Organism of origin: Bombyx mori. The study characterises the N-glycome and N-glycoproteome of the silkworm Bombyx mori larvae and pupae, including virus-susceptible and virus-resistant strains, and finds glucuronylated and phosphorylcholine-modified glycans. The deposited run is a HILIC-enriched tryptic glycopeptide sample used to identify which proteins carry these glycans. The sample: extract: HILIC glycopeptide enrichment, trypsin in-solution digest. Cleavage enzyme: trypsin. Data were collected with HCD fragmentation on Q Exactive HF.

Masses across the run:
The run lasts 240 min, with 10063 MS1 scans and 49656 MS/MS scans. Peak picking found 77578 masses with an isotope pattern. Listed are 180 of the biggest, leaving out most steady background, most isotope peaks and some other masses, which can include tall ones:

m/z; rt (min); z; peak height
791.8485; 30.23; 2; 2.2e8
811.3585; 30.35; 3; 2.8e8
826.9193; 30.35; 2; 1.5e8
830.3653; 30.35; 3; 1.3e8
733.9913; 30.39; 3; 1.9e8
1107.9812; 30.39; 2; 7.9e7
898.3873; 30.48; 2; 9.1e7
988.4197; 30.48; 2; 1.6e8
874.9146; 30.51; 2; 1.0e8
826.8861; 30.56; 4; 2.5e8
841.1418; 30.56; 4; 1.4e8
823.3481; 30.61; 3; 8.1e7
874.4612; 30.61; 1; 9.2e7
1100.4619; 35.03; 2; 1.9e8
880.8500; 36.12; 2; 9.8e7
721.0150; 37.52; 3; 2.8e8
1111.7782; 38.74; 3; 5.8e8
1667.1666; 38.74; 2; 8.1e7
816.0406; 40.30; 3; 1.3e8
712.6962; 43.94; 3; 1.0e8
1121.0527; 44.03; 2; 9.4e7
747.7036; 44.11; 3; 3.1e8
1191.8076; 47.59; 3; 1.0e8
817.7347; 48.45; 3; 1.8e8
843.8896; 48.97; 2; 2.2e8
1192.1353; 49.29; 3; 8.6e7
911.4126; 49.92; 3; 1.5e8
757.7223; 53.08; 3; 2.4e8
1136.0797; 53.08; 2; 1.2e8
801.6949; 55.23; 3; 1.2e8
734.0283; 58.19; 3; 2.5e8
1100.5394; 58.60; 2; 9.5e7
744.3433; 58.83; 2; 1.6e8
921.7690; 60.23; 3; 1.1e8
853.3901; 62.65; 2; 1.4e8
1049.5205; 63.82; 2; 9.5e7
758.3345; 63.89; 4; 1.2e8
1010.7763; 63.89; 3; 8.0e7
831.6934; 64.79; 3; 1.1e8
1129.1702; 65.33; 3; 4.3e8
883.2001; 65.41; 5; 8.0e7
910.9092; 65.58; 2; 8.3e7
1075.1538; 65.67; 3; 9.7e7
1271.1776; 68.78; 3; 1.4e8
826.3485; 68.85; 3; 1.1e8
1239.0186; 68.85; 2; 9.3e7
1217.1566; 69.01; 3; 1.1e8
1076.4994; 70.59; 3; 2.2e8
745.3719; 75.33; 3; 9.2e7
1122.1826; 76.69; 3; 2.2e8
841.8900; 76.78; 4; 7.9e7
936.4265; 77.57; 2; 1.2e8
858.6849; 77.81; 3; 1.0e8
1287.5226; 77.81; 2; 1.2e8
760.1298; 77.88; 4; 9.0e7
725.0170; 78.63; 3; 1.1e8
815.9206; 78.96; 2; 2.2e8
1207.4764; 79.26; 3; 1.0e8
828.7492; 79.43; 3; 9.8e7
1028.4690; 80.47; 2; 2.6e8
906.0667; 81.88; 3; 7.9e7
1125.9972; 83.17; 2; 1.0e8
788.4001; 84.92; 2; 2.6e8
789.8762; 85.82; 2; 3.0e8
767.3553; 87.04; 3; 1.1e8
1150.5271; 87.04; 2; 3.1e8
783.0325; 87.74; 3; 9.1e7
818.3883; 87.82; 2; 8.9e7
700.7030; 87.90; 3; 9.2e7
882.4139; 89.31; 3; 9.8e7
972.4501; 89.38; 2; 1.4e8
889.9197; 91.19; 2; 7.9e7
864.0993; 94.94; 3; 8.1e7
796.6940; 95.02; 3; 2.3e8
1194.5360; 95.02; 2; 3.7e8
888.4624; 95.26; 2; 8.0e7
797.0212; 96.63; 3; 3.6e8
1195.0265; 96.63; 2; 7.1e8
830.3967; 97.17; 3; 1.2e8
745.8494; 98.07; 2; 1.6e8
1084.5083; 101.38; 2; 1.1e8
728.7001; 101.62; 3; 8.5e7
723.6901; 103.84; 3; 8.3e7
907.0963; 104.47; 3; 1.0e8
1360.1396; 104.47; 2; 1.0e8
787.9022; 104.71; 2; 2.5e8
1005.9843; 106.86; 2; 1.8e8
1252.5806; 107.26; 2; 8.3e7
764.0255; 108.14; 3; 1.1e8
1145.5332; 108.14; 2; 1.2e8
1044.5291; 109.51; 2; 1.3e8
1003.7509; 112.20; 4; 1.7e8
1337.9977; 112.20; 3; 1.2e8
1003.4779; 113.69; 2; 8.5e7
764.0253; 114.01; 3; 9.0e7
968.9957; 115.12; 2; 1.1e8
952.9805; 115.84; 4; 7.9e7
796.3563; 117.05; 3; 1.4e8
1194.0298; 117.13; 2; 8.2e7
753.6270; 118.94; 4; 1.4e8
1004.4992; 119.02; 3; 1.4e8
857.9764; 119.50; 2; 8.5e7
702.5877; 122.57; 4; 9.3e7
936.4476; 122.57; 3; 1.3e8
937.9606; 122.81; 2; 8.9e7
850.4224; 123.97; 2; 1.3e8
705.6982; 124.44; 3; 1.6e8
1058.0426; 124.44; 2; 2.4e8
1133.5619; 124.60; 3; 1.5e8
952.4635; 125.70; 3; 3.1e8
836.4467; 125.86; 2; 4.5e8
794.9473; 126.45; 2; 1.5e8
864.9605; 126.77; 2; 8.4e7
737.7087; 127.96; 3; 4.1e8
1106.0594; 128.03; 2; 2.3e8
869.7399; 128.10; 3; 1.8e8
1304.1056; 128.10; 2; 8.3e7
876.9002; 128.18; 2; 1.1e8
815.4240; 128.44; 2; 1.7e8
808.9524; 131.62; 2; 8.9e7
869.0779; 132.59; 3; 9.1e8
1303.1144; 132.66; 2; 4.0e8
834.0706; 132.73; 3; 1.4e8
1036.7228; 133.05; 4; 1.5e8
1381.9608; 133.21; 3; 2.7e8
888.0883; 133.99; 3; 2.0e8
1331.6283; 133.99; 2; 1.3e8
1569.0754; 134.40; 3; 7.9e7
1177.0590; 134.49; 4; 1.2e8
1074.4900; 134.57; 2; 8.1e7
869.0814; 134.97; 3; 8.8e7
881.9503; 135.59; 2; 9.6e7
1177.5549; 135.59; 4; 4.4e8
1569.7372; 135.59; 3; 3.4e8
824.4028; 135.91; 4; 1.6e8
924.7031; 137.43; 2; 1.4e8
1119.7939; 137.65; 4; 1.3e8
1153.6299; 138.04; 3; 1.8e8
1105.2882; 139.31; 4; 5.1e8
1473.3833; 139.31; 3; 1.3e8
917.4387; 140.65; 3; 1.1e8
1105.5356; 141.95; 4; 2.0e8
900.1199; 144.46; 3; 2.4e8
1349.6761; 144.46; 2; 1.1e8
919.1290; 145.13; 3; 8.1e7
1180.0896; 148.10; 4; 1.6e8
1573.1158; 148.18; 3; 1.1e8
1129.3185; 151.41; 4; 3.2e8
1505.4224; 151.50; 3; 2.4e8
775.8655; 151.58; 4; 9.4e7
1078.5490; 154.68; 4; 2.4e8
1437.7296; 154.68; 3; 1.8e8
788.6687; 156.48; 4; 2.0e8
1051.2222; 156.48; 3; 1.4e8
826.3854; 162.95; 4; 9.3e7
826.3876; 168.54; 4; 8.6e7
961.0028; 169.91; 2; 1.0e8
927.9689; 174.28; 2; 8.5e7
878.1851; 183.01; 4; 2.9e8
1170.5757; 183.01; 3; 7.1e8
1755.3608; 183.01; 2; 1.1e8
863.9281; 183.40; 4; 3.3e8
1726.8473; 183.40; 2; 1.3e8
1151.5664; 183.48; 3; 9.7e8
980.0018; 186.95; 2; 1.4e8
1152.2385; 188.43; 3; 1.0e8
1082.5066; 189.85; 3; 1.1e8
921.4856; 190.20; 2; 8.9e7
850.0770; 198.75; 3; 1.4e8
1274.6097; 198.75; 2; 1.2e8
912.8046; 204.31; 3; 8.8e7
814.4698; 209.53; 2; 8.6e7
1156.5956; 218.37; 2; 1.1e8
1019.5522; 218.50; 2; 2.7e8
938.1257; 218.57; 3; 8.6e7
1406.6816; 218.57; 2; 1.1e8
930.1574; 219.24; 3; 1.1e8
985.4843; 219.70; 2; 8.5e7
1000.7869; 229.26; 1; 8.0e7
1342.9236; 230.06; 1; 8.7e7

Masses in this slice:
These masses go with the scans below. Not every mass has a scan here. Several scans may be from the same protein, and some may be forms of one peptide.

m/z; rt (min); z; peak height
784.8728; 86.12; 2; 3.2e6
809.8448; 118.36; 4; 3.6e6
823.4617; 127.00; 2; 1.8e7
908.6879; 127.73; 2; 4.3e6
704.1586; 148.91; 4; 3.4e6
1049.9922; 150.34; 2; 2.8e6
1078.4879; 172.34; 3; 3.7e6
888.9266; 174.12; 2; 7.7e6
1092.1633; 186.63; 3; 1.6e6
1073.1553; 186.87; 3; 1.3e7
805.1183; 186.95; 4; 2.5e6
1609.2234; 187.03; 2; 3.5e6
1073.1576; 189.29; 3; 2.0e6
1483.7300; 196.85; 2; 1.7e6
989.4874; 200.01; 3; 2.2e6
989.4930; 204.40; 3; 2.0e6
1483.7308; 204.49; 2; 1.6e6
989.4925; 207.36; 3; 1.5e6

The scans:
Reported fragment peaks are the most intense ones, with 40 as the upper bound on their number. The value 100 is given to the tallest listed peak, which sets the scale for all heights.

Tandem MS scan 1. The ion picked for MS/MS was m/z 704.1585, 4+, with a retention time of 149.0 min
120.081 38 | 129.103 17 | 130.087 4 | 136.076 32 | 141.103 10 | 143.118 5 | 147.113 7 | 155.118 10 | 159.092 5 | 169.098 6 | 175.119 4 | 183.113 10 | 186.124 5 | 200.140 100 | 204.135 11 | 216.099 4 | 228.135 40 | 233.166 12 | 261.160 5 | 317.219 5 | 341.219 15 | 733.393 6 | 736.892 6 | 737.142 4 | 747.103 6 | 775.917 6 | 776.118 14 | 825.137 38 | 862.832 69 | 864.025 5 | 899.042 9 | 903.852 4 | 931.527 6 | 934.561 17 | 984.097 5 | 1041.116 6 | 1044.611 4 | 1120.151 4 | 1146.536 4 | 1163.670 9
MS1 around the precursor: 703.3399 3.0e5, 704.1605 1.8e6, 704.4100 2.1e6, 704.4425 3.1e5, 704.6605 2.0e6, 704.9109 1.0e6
Hits: {"NILFSGTNVAAGKARGIVIGTGLNTAIGK": "90%"}
Peak assignments: [(147.113, "y1 +K"), (204.135, "y2 +G"), (317.219, "y3 +I"), (931.527, "y10"), (1044.611, "y11 +I"), (899.042, "y19++"), (934.561, "y20++ +A"), (984.097, "y21++ +V"), (1041.116, "y22++ +N"), (1120.151, "y24++ +GT"), (747.103, "y24+++"), (1163.670, "y25++ +S"), (776.118, "y25+++"), (825.137, "y26+++ +F"), (862.832, "y27+++ +L"), (228.135, "b2 +NI"), (341.219, "b3 +L"), (733.393, "b7"), (129.103, "y1-H2O"), (130.087, "y1-NH3"), (186.124, "y2-H2O"), (200.140, "a2"), (216.099, "int(TN)"), (233.166, "int(LF-CO)"), (261.160, "int(LF)"), (120.081, "imm. F")]

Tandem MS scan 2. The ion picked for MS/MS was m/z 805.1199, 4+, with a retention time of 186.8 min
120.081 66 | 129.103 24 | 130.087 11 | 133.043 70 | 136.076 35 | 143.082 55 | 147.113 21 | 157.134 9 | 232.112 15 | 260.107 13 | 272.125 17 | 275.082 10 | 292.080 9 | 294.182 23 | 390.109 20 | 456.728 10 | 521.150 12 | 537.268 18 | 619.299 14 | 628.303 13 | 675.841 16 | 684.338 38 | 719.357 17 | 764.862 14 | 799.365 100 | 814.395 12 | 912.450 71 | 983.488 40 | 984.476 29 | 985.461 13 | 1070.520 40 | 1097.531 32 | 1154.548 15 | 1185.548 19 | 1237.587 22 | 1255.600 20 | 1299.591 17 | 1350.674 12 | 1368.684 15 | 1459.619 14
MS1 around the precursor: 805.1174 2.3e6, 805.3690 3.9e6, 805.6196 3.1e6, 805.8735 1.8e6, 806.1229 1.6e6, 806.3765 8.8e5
Hits: {"AAEFDALHEIGTIC[Carbamidomethyl]VMC[Carbamidomethyl]NDSAIDFNEFK": "99%"}
Peak assignments: [(147.113, "y1 +K"), (294.182, "y2 +F"), (537.268, "y4 +NE"), (684.338, "y5 +F"), (799.365, "y6 +D"), (912.450, "y7 +I"), (456.728, "y7++"), (983.488, "y8 +A"), (1070.520, "y9 +S"), (1185.548, "y10 +D"), (1299.591, "y11 +N"), (1459.619, "y12 +C[Carbamidomethyl]"), (143.082, "b2 +AA"), (272.125, "b3 +E"), (1097.531, "b10"), (1154.548, "b11 +G"), (1255.600, "b12 +T"), (628.303, "b12++"), (1368.684, "b13 +I"), (764.862, "b14++ +C[Carbamidomethyl]"), (814.395, "b15++ +V"), (129.103, "y1-H2O"), (130.087, "y1-NH3"), (1237.587, "b12-H2O"), (619.299, "b12-H2O++"), (1350.674, "b13-H2O"), (675.841, "b13-H2O++"), (232.112, "int(C[Carbamidomethyl]V-CO)"), (260.107, "int(C[Carbamidomethyl]V)"), (275.082, "int(C[Carbamidomethyl]N)"), (292.080, "int(MC[Carbamidomethyl])"), (390.109, "int(C[Carbamidomethyl]ND)"), (521.150, "int(MC[Carbamidomethyl]ND)"), (120.081, "imm. F"), (133.043, "imm. C(cam)")]

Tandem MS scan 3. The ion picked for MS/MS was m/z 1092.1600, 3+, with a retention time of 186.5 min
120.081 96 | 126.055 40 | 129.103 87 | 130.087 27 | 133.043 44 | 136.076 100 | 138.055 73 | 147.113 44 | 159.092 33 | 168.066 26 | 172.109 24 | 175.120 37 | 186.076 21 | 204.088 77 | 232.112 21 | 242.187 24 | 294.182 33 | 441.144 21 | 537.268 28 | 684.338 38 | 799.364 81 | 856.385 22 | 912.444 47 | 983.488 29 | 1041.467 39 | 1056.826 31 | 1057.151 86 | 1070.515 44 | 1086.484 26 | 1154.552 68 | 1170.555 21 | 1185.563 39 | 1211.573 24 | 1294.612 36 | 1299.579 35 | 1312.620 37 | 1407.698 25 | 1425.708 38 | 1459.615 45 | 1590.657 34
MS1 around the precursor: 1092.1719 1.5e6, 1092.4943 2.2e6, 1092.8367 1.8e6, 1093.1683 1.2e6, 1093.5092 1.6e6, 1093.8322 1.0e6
Hits: {"AAEFDALH[Carbamidomethyl]EIGTIC[Carbamidomethyl]VMC[Carbamidomethyl]NDSAIDFNEFK": "35%", "AAEFD[Carbamidomethyl]ALHEIGTIC[Carbamidomethyl]VMC[Carbamidomethyl]NDSAIDFNEFK": "5%", "AAEFDALHE[Carbamidomethyl]IGTIC[Carbamidomethyl]VMC[Carbamidomethyl]NDSAIDFNEFK": "5%", "AAE[Carbamidomethyl]FDALHEIGTIC[Carbamidomethyl]VMC[Carbamidomethyl]NDSAIDFNEFK": "5%"}
Peak assignments (top candidate): [(147.113, "y1 +K"), (294.182, "y2 +F"), (537.268, "y4 +NE"), (684.338, "y5 +F"), (799.364, "y6 +D"), (912.444, "y7 +I"), (983.488, "y8 +A"), (1070.515, "y9 +S"), (1299.579, "y11 +ND"), (1459.615, "y12 +C[Carbamidomethyl]"), (1590.657, "y13 +M"), (1041.467, "b9"), (1154.552, "b10 +I"), (1211.573, "b11 +G"), (1312.620, "b12 +T"), (1425.708, "b13 +I"), (129.103, "y1-H2O"), (130.087, "y1-NH3"), (1294.612, "b12-H2O"), (1407.698, "b13-H2O"), (1086.484, "p-NH3+++"), (120.081, "imm. F"), (133.043, "imm. C(cam)")]

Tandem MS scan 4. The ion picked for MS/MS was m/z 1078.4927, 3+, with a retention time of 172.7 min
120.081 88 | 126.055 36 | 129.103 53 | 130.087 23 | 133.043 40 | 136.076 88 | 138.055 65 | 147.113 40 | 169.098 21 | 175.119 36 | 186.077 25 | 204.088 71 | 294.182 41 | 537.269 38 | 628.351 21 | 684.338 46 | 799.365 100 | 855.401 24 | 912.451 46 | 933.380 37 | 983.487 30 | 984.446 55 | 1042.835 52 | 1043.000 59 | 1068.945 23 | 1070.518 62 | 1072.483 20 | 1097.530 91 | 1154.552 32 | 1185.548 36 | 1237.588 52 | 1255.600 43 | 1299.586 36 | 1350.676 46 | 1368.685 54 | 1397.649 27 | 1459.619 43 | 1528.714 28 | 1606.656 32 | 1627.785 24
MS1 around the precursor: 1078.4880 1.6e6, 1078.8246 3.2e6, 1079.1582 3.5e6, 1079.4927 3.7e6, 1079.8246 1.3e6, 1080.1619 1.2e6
Compared with scan 2, the neutral mass is about 16.01 Da heavier. The peaks in common include scan 2's y5, y6, y7, y8, y9, y10, y11 and y12.
Hits: {"AAEFDALHEIGTIC[Carbamidomethyl]VM[Oxidation]C[Carbamidomethyl]NDSAIDFNEFK": "99%"}
Peak assignments: [(147.113, "y1 +K"), (294.182, "y2 +F"), (537.269, "y4 +NE"), (684.338, "y5 +F"), (799.365, "y6 +D"), (912.451, "y7 +I"), (983.487, "y8 +A"), (1070.518, "y9 +S"), (1185.548, "y10 +D"), (1299.586, "y11 +N"), (1459.619, "y12 +C[Carbamidomethyl]"), (1606.656, "y13 +M[Oxidation]"), (933.380, "y15++ +C[Carbamidomethyl]V"), (855.401, "b8"), (984.446, "b9 +E"), (1097.530, "b10 +I"), (1154.552, "b11 +G"), (1255.600, "b12 +T"), (1368.685, "b13 +I"), (1528.714, "b14 +C[Carbamidomethyl]"), (1627.785, "b15 +V"), (129.103, "y1-H2O"), (130.087, "y1-NH3"), (1237.588, "b12-H2O"), (1350.676, "b13-H2O"), (1072.483, "p-H2O+++"), (120.081, "imm. F"), (133.043, "imm. C(cam)")]

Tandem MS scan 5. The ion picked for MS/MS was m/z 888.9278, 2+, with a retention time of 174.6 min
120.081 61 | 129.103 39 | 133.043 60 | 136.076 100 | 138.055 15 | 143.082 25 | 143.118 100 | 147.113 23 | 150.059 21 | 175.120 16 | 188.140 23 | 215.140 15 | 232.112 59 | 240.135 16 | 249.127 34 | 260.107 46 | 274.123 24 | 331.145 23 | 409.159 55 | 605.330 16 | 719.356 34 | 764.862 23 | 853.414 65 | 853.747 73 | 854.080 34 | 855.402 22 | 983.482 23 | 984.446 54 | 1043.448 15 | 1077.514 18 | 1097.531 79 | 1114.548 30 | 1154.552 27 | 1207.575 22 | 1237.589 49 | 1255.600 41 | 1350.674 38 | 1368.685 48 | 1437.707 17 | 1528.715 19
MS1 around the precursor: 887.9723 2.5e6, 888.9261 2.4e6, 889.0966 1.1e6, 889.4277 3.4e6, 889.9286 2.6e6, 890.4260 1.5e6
Compared with scan 2, the neutral mass is about 1440.61 Da lighter. The peaks in common include that scan's b2, b10, b11, b12, b13 and b14++.
Hits: {"AAEFDALHEIGTIC[Carbamidomethyl]VM": "99%"}
Peak assignments: [(150.059, "y1 +M"), (249.127, "y2 +V"), (409.159, "y3 +C[Carbamidomethyl]"), (143.082, "b2 +AA"), (855.402, "b8"), (984.446, "b9 +E"), (1097.531, "b10 +I"), (1154.552, "b11 +G"), (1255.600, "b12 +T"), (1368.685, "b13 +I"), (1528.715, "b14 +C[Carbamidomethyl]"), (764.862, "b14++"), (1237.589, "b12-H2O"), (1350.674, "b13-H2O"), (215.140, "int(TI)"), (232.112, "int(C[Carbamidomethyl]V-CO)"), (260.107, "int(C[Carbamidomethyl]V)"), (274.123, "int(IC[Carbamidomethyl])"), (120.081, "imm. F"), (133.043, "imm. C(cam)")]

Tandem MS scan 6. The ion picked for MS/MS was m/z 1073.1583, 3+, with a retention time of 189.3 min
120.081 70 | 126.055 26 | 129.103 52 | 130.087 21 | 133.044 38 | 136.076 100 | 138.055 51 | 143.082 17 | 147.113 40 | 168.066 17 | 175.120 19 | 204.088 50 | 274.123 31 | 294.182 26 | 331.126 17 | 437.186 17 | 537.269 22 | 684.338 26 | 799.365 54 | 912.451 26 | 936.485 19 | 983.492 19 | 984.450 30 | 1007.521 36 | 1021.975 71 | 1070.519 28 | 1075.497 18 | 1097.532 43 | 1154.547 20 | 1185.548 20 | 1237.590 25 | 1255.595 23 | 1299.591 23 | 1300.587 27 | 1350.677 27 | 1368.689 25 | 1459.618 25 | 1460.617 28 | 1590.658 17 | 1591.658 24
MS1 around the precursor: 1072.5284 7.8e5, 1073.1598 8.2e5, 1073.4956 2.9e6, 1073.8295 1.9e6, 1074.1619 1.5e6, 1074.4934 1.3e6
Same neutral mass as scan 2, in a different charge state, but 2 min later. Recurring here: that scan's y5, y6, y7, y8, y9, y10, y11 and y12.
Hits: {"AAEFDALHEIGTIC[Carbamidomethyl]VMC[Carbamidomethyl]NDSAIDFNEFK": "99%"}
Peak assignments: [(147.113, "y1 +K"), (294.182, "y2 +F"), (537.269, "y4 +NE"), (684.338, "y5 +F"), (799.365, "y6 +D"), (912.451, "y7 +I"), (983.492, "y8 +A"), (1070.519, "y9 +S"), (1185.548, "y10 +D"), (1299.591, "y11 +N"), (1459.618, "y12 +C[Carbamidomethyl]"), (1590.658, "y13 +M"), (143.082, "b2 +AA"), (984.450, "b9"), (1097.532, "b10 +I"), (1154.547, "b11 +G"), (1255.595, "b12 +T"), (1368.689, "b13 +I"), (129.103, "y1-H2O"), (130.087, "y1-NH3"), (1237.590, "b12-H2O"), (1350.677, "b13-H2O"), (274.123, "int(IC[Carbamidomethyl])"), (120.081, "imm. F"), (133.044, "imm. C(cam)"), (1300.587, "y11 isotope"), (1460.617, "y12 isotope"), (1591.658, "y13 isotope")]

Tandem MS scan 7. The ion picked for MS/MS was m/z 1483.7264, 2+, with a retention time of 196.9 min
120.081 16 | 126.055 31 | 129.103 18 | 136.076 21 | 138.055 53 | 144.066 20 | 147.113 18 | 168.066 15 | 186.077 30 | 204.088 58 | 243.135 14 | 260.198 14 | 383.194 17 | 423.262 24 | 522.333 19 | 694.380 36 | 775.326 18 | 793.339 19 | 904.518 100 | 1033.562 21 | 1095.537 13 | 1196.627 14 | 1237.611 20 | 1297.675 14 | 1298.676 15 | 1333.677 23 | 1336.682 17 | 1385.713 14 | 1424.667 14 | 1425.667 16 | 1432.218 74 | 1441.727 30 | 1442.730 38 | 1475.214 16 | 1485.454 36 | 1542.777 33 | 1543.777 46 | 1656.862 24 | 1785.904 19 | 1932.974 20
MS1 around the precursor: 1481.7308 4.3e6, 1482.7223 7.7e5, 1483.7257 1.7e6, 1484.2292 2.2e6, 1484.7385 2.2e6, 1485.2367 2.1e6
Hits: {"IEGGDSSFLEFEITGSTYEPIGDVYLK": "99%"}
Peak assignments: [(147.113, "y1 +K"), (260.198, "y2 +L"), (423.262, "y3 +Y"), (522.333, "y4 +V"), (694.380, "y6 +GD"), (904.518, "y8 +PI"), (1033.562, "y9 +E"), (1196.627, "y10 +Y"), (1297.675, "y11 +T"), (1441.727, "y13 +GS"), (1542.777, "y14 +T"), (243.135, "b2 +IE"), (793.339, "b8"), (1424.667, "b13"), (129.103, "y1-H2O"), (775.326, "b8-H2O"), (1475.214, "p-NH3++"), (383.194, "int(PIGD)"), (120.081, "imm. F"), (136.076, "imm. Y"), (1298.676, "y11 isotope"), (1425.667, "b13 isotope"), (1442.730, "y13 isotope"), (1543.777, "y14 isotope")]

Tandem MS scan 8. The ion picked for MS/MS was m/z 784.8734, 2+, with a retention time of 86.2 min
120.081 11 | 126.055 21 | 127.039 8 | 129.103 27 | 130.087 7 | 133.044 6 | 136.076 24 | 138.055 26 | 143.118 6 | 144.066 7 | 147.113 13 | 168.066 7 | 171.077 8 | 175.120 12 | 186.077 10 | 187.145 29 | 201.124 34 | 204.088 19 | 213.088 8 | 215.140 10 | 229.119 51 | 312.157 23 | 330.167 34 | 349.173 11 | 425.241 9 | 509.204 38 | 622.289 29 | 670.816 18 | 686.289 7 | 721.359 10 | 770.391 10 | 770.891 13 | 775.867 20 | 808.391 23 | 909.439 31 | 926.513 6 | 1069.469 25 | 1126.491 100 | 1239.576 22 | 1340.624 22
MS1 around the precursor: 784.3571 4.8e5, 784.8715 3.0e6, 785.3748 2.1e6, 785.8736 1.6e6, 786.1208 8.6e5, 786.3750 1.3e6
Hits: {"VETLGC[Carbamidomethyl]TSVIC[Carbamidomethyl]SDK": "99%"}
Peak assignments: [(147.113, "y1 +K"), (349.173, "y3 +SD"), (509.204, "y4 +C[Carbamidomethyl]"), (622.289, "y5 +I"), (721.359, "y6 +V"), (808.391, "y7 +S"), (909.439, "y8 +T"), (1069.469, "y9 +C[Carbamidomethyl]"), (1126.491, "y10 +G"), (1239.576, "y11 +L"), (1340.624, "y12 +T"), (670.816, "y12++"), (229.119, "b2 +VE"), (330.167, "b3 +T"), (129.103, "y1-H2O"), (130.087, "y1-NH3"), (312.157, "b3-H2O"), (425.241, "b4-H2O"), (201.124, "a2"), (775.867, "p-H2O++"), (187.145, "int(TL-CO)"), (215.140, "int(TL)"), (133.044, "imm. C(cam)")]

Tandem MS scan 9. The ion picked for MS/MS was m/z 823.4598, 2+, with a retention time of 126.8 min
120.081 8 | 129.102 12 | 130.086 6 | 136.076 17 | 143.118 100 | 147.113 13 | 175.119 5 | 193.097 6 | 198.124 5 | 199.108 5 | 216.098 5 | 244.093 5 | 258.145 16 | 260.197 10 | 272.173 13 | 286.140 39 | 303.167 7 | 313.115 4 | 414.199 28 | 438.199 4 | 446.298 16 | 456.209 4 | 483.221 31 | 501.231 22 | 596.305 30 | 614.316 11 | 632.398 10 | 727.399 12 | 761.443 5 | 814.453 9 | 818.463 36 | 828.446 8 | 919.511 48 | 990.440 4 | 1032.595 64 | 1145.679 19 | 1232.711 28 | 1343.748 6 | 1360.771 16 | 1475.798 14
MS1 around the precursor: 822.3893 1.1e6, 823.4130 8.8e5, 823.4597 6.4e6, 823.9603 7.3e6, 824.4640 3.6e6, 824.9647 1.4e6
Hits: {"[Carbamidomethyl]-IDQSILTGESVSVIK": "85%"}
Peak assignments: [(147.113, "y1 +K"), (260.197, "y2 +I"), (446.298, "y4 +SV"), (632.398, "y6 +SV"), (761.443, "y7 +E"), (818.463, "y8 +G"), (919.511, "y9 +T"), (1032.595, "y10 +L"), (1145.679, "y11 +I"), (1232.711, "y12 +S"), (1360.771, "y13 +Q"), (1475.798, "y14 +D"), (286.140, "b2 +[Carbamidomethyl]-ID"), (414.199, "b3 +Q"), (501.231, "b4 +S"), (614.316, "b5 +I"), (727.399, "b6 +L"), (828.446, "b7 +T"), (129.102, "y1-H2O"), (130.086, "y1-NH3"), (1343.748, "y13-NH3"), (483.221, "b4-H2O"), (596.305, "b5-H2O"), (143.118, "a1"), (258.145, "a2"), (814.453, "p-H2O++"), (216.098, "int(QS)"), (244.093, "int(DQ)")]

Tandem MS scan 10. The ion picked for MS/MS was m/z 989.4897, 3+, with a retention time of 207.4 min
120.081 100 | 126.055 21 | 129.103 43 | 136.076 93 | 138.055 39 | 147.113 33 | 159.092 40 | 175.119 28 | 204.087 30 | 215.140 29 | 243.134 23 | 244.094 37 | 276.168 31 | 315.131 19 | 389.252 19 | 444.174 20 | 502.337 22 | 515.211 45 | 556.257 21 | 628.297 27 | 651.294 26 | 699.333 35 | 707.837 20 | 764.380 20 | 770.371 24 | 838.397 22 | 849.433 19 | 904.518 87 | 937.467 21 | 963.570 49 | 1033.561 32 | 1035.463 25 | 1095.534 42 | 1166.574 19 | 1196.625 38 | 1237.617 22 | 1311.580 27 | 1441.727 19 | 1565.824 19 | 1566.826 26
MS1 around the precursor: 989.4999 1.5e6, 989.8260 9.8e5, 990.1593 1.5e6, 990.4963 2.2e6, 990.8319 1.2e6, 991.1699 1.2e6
Same neutral mass as scan 7, at another charge, but 10 min later. The peaks in common include scan 7's b2, y1, y8, y9, y10 and y13.
Hits: {"IEGGDSSFLEFEITGSTYEPIGDVYLK": "90%"}
Peak assignments: [(147.113, "y1 +K"), (904.518, "y8"), (1033.561, "y9 +E"), (1196.625, "y10 +Y"), (1441.727, "y13 +GST"), (243.134, "b2 +IE"), (1035.463, "b10"), (1311.580, "b12 +FE"), (129.103, "y1-H2O"), (215.140, "a2"), (244.094, "int(EGG)"), (120.081, "imm. F"), (136.076, "imm. Y")]

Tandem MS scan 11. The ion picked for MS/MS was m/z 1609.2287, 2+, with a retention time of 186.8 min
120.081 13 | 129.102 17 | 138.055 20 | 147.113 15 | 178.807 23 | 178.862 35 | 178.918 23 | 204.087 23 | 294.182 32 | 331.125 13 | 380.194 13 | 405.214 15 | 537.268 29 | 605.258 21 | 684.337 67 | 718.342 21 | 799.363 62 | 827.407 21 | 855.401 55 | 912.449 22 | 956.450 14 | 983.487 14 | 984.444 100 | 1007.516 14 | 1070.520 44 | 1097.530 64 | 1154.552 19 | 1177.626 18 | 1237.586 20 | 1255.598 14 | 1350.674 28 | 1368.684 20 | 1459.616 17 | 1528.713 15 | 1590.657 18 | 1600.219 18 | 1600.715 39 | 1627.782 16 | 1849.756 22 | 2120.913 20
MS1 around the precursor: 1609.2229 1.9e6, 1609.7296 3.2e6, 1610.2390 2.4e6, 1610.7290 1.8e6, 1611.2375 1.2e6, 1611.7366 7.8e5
Same neutral mass as scan 2, at another charge and at about the same time. Recurring here: scan 2's y2, y4, y5, y6, y7, y8, y9 and y12.
Hits: {"AAEFDALHEIGTIC[Carbamidomethyl]VMC[Carbamidomethyl]NDSAIDFNEFK": "99%"}
Peak assignments: [(147.113, "y1 +K"), (294.182, "y2 +F"), (537.268, "y4 +NE"), (684.337, "y5 +F"), (799.363, "y6 +D"), (912.449, "y7 +I"), (983.487, "y8 +A"), (1070.520, "y9 +S"), (1459.616, "y12 +C[Carbamidomethyl]ND"), (1590.657, "y13 +M"), (1849.756, "y15 +C[Carbamidomethyl]V"), (2120.913, "y18 +GTI"), (605.258, "b6"), (718.342, "b7 +L"), (855.401, "b8 +H"), (984.444, "b9 +E"), (1097.530, "b10 +I"), (1154.552, "b11 +G"), (1255.598, "b12 +T"), (1368.684, "b13 +I"), (1528.713, "b14 +C[Carbamidomethyl]"), (1627.782, "b15 +V"), (129.102, "y1-H2O"), (405.214, "y3-H2O"), (1237.586, "b12-H2O"), (1350.674, "b13-H2O"), (827.407, "a8"), (956.450, "a9"), (1600.219, "p-H2O++"), (1600.715, "p-NH3++"), (380.194, "int(LHE)"), (120.081, "imm. F")]

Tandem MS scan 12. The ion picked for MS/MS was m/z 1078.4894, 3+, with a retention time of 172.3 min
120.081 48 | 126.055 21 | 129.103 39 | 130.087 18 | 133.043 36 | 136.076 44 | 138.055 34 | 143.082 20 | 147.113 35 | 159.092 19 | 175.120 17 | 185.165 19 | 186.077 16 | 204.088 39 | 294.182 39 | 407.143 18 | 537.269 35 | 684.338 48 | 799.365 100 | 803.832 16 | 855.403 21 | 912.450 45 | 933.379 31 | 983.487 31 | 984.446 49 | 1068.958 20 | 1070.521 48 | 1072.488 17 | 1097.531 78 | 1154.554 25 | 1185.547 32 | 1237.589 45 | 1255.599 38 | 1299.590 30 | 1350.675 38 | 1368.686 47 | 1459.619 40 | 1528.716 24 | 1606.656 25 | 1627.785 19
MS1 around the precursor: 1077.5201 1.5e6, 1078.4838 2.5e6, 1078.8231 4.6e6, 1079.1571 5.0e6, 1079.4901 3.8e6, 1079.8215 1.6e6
The same precursor as scan 4 and at about the same time. Recurring here: scan 4's y7, y8, y9, y10, y11, y12, y13 and y15++.
Hits: {"AAEFDALHEIGTIC[Carbamidomethyl]VM[Oxidation]C[Carbamidomethyl]NDSAIDFNEFK": "99%"}
Peak assignments: [(147.113, "y1 +K"), (294.182, "y2 +F"), (537.269, "y4 +NE"), (684.338, "y5 +F"), (799.365, "y6 +D"), (912.450, "y7 +I"), (983.487, "y8 +A"), (1070.521, "y9 +S"), (1185.547, "y10 +D"), (1299.590, "y11 +N"), (1459.619, "y12 +C[Carbamidomethyl]"), (1606.656, "y13 +M[Oxidation]"), (803.832, "y13++"), (933.379, "y15++ +C[Carbamidomethyl]V"), (1068.958, "y18++ +GTI"), (143.082, "b2 +AA"), (855.403, "b8"), (984.446, "b9 +E"), (1097.531, "b10 +I"), (1154.554, "b11 +G"), (1255.599, "b12 +T"), (1368.686, "b13 +I"), (1528.716, "b14 +C[Carbamidomethyl]"), (1627.785, "b15 +V"), (129.103, "y1-H2O"), (130.087, "y1-NH3"), (1237.589, "b12-H2O"), (1350.675, "b13-H2O"), (1072.488, "p-H2O+++"), (407.143, "int(C[Carbamidomethyl]VM[Oxidation])"), (120.081, "imm. F"), (133.043, "imm. C(cam)")]

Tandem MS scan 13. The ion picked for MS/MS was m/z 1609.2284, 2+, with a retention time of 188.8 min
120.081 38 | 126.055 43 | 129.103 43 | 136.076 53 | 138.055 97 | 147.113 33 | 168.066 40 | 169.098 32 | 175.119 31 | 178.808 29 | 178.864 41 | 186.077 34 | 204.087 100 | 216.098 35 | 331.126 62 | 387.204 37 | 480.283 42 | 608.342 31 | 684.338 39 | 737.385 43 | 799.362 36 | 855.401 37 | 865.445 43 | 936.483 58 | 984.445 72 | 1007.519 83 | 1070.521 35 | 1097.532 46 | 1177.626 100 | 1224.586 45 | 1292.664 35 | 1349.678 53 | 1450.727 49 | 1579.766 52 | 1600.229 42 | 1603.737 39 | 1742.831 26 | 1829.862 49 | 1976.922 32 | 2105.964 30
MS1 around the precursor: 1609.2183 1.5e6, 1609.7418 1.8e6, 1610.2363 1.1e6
Same precursor as scan 11, but 2 min later. Shared peaks include scan 11's b8, b9, b10, y1, y5, y6 and y9.
Hits: {"AAEFDALHEIGTIC[Carbamidomethyl]VMC[Carbamidomethyl]NDSAIDFNEFK": "90%"}
Peak assignments: [(147.113, "y1 +K"), (684.338, "y5"), (799.362, "y6 +D"), (1070.521, "y9 +SAI"), (855.401, "b8"), (984.445, "b9 +E"), (1097.532, "b10 +I"), (129.103, "y1-H2O"), (1600.229, "p-H2O++"), (120.081, "imm. F")]

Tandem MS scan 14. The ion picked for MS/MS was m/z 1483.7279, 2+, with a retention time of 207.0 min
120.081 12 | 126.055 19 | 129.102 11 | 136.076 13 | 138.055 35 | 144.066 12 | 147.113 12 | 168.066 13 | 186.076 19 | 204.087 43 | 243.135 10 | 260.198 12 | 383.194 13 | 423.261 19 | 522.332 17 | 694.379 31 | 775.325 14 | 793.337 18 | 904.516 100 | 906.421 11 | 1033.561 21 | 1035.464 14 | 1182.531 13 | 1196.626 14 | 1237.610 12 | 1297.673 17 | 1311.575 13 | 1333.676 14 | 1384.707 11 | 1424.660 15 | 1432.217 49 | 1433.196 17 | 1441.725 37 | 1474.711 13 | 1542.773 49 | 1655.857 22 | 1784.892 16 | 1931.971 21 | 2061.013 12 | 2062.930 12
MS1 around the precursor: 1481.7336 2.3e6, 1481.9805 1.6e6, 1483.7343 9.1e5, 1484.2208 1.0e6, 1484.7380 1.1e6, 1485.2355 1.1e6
The same precursor as scan 7, but 10 min later. The peaks in common include scan 7's y4, y6, y8, y9, y10, y11, y13 and y14.
Hits: {"IEGGDSSFLEFEITGSTYEPIGDVYLK": "99%"}
Peak assignments: [(147.113, "y1 +K"), (260.198, "y2 +L"), (423.261, "y3 +Y"), (522.332, "y4 +V"), (694.379, "y6 +GD"), (904.516, "y8 +PI"), (1033.561, "y9 +E"), (1196.626, "y10 +Y"), (1297.673, "y11 +T"), (1384.707, "y12 +S"), (1441.725, "y13 +G"), (1542.773, "y14 +T"), (1655.857, "y15 +I"), (1784.892, "y16 +E"), (1931.971, "y17 +F"), (2061.013, "y18 +E"), (243.135, "b2 +IE"), (793.337, "b8"), (906.421, "b9 +L"), (1035.464, "b10 +E"), (1182.531, "b11 +F"), (1311.575, "b12 +E"), (1424.660, "b13 +I"), (2062.930, "b19"), (129.102, "y1-H2O"), (775.325, "b8-H2O"), (1474.711, "p-H2O++"), (383.194, "int(PIGD)"), (120.081, "imm. F"), (136.076, "imm. Y")]

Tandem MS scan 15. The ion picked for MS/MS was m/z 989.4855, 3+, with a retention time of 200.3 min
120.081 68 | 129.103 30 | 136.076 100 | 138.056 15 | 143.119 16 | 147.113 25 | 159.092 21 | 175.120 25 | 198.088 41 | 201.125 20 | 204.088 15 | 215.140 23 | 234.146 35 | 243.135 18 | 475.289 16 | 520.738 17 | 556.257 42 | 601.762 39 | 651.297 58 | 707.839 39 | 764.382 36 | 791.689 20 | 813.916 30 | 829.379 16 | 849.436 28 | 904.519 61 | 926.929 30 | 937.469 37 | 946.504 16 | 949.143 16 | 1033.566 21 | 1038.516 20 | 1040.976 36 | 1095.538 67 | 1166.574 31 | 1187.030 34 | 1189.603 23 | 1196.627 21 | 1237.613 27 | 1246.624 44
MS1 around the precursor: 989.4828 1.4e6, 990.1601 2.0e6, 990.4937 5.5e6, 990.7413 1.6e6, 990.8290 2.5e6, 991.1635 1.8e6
The same neutral mass as scan 7, at another charge, but 3 min later. The peaks in common include scan 7's b2, y1, y8, y9 and y10.
Hits: {"IEGGDSSFLEFEITGSTYEPIGDVYLK": "60%"}
Peak assignments: [(147.113, "y1 +K"), (904.519, "y8"), (1033.566, "y9 +E"), (1196.627, "y10 +Y"), (243.135, "b2 +IE"), (129.103, "y1-H2O"), (215.140, "a2"), (120.081, "imm. F"), (136.076, "imm. Y")]

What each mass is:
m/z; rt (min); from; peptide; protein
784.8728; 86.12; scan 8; VETLGC[Carbamidomethyl]TSVIC[Carbamidomethyl]SDK; Calcium-transporting ATPase (C7AQP4)
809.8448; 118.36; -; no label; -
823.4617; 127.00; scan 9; [Carbamidomethyl]-IDQSILTGESVSVIK; Calcium-transporting ATPase (C7AQP4)
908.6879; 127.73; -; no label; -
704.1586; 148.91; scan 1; NILFSGTNVAAGKARGIVIGTGLNTAIGK; Calcium-transporting ATPase (C7AQP4)
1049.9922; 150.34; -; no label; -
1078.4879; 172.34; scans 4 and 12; AAEFDALHEIGTIC[Carbamidomethyl]VM[Oxidation]C[Carbamidomethyl]NDSAIDFNEFK; Calcium-transporting ATPase (C7AQP4)
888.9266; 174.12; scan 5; AAEFDALHEIGTIC[Carbamidomethyl]VM; Calcium-transporting ATPase (C7AQP4)
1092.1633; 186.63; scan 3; AAEFDALH[Carbamidomethyl]EIGTIC[Carbamidomethyl]VMC[Carbamidomethyl]NDSAIDFNEFK (only a guess); Calcium-transporting ATPase (C7AQP4), if the peptide is right
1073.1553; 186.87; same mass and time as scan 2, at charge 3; AAEFDALHEIGTIC[Carbamidomethyl]VMC[Carbamidomethyl]NDSAIDFNEFK; Calcium-transporting ATPase (C7AQP4)
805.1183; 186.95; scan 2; AAEFDALHEIGTIC[Carbamidomethyl]VMC[Carbamidomethyl]NDSAIDFNEFK; Calcium-transporting ATPase (C7AQP4)
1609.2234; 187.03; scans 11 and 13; AAEFDALHEIGTIC[Carbamidomethyl]VMC[Carbamidomethyl]NDSAIDFNEFK; Calcium-transporting ATPase (C7AQP4)
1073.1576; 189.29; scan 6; AAEFDALHEIGTIC[Carbamidomethyl]VMC[Carbamidomethyl]NDSAIDFNEFK; Calcium-transporting ATPase (C7AQP4)
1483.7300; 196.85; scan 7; IEGGDSSFLEFEITGSTYEPIGDVYLK; Calcium-transporting ATPase (C7AQP4)
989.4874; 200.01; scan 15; IEGGDSSFLEFEITGSTYEPIGDVYLK (uncertain); Calcium-transporting ATPase (C7AQP4), if the peptide is right
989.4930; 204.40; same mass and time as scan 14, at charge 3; IEGGDSSFLEFEITGSTYEPIGDVYLK; Calcium-transporting ATPase (C7AQP4)
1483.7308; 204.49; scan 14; IEGGDSSFLEFEITGSTYEPIGDVYLK; Calcium-transporting ATPase (C7AQP4)
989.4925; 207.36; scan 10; IEGGDSSFLEFEITGSTYEPIGDVYLK; Calcium-transporting ATPase (C7AQP4)

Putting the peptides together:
- Scans 1, 2, 4, 5, 6, 7, 8, 9, 10, 11, 12, 13 and 14: 6 peptides of Calcium-transporting ATPase (100302733, C7AQP4). These scans cover residues 175-189, 206-234, 339-352, 372-398 and 404-431 of its 1025 residues. Scans 3 and 15 may belong here too.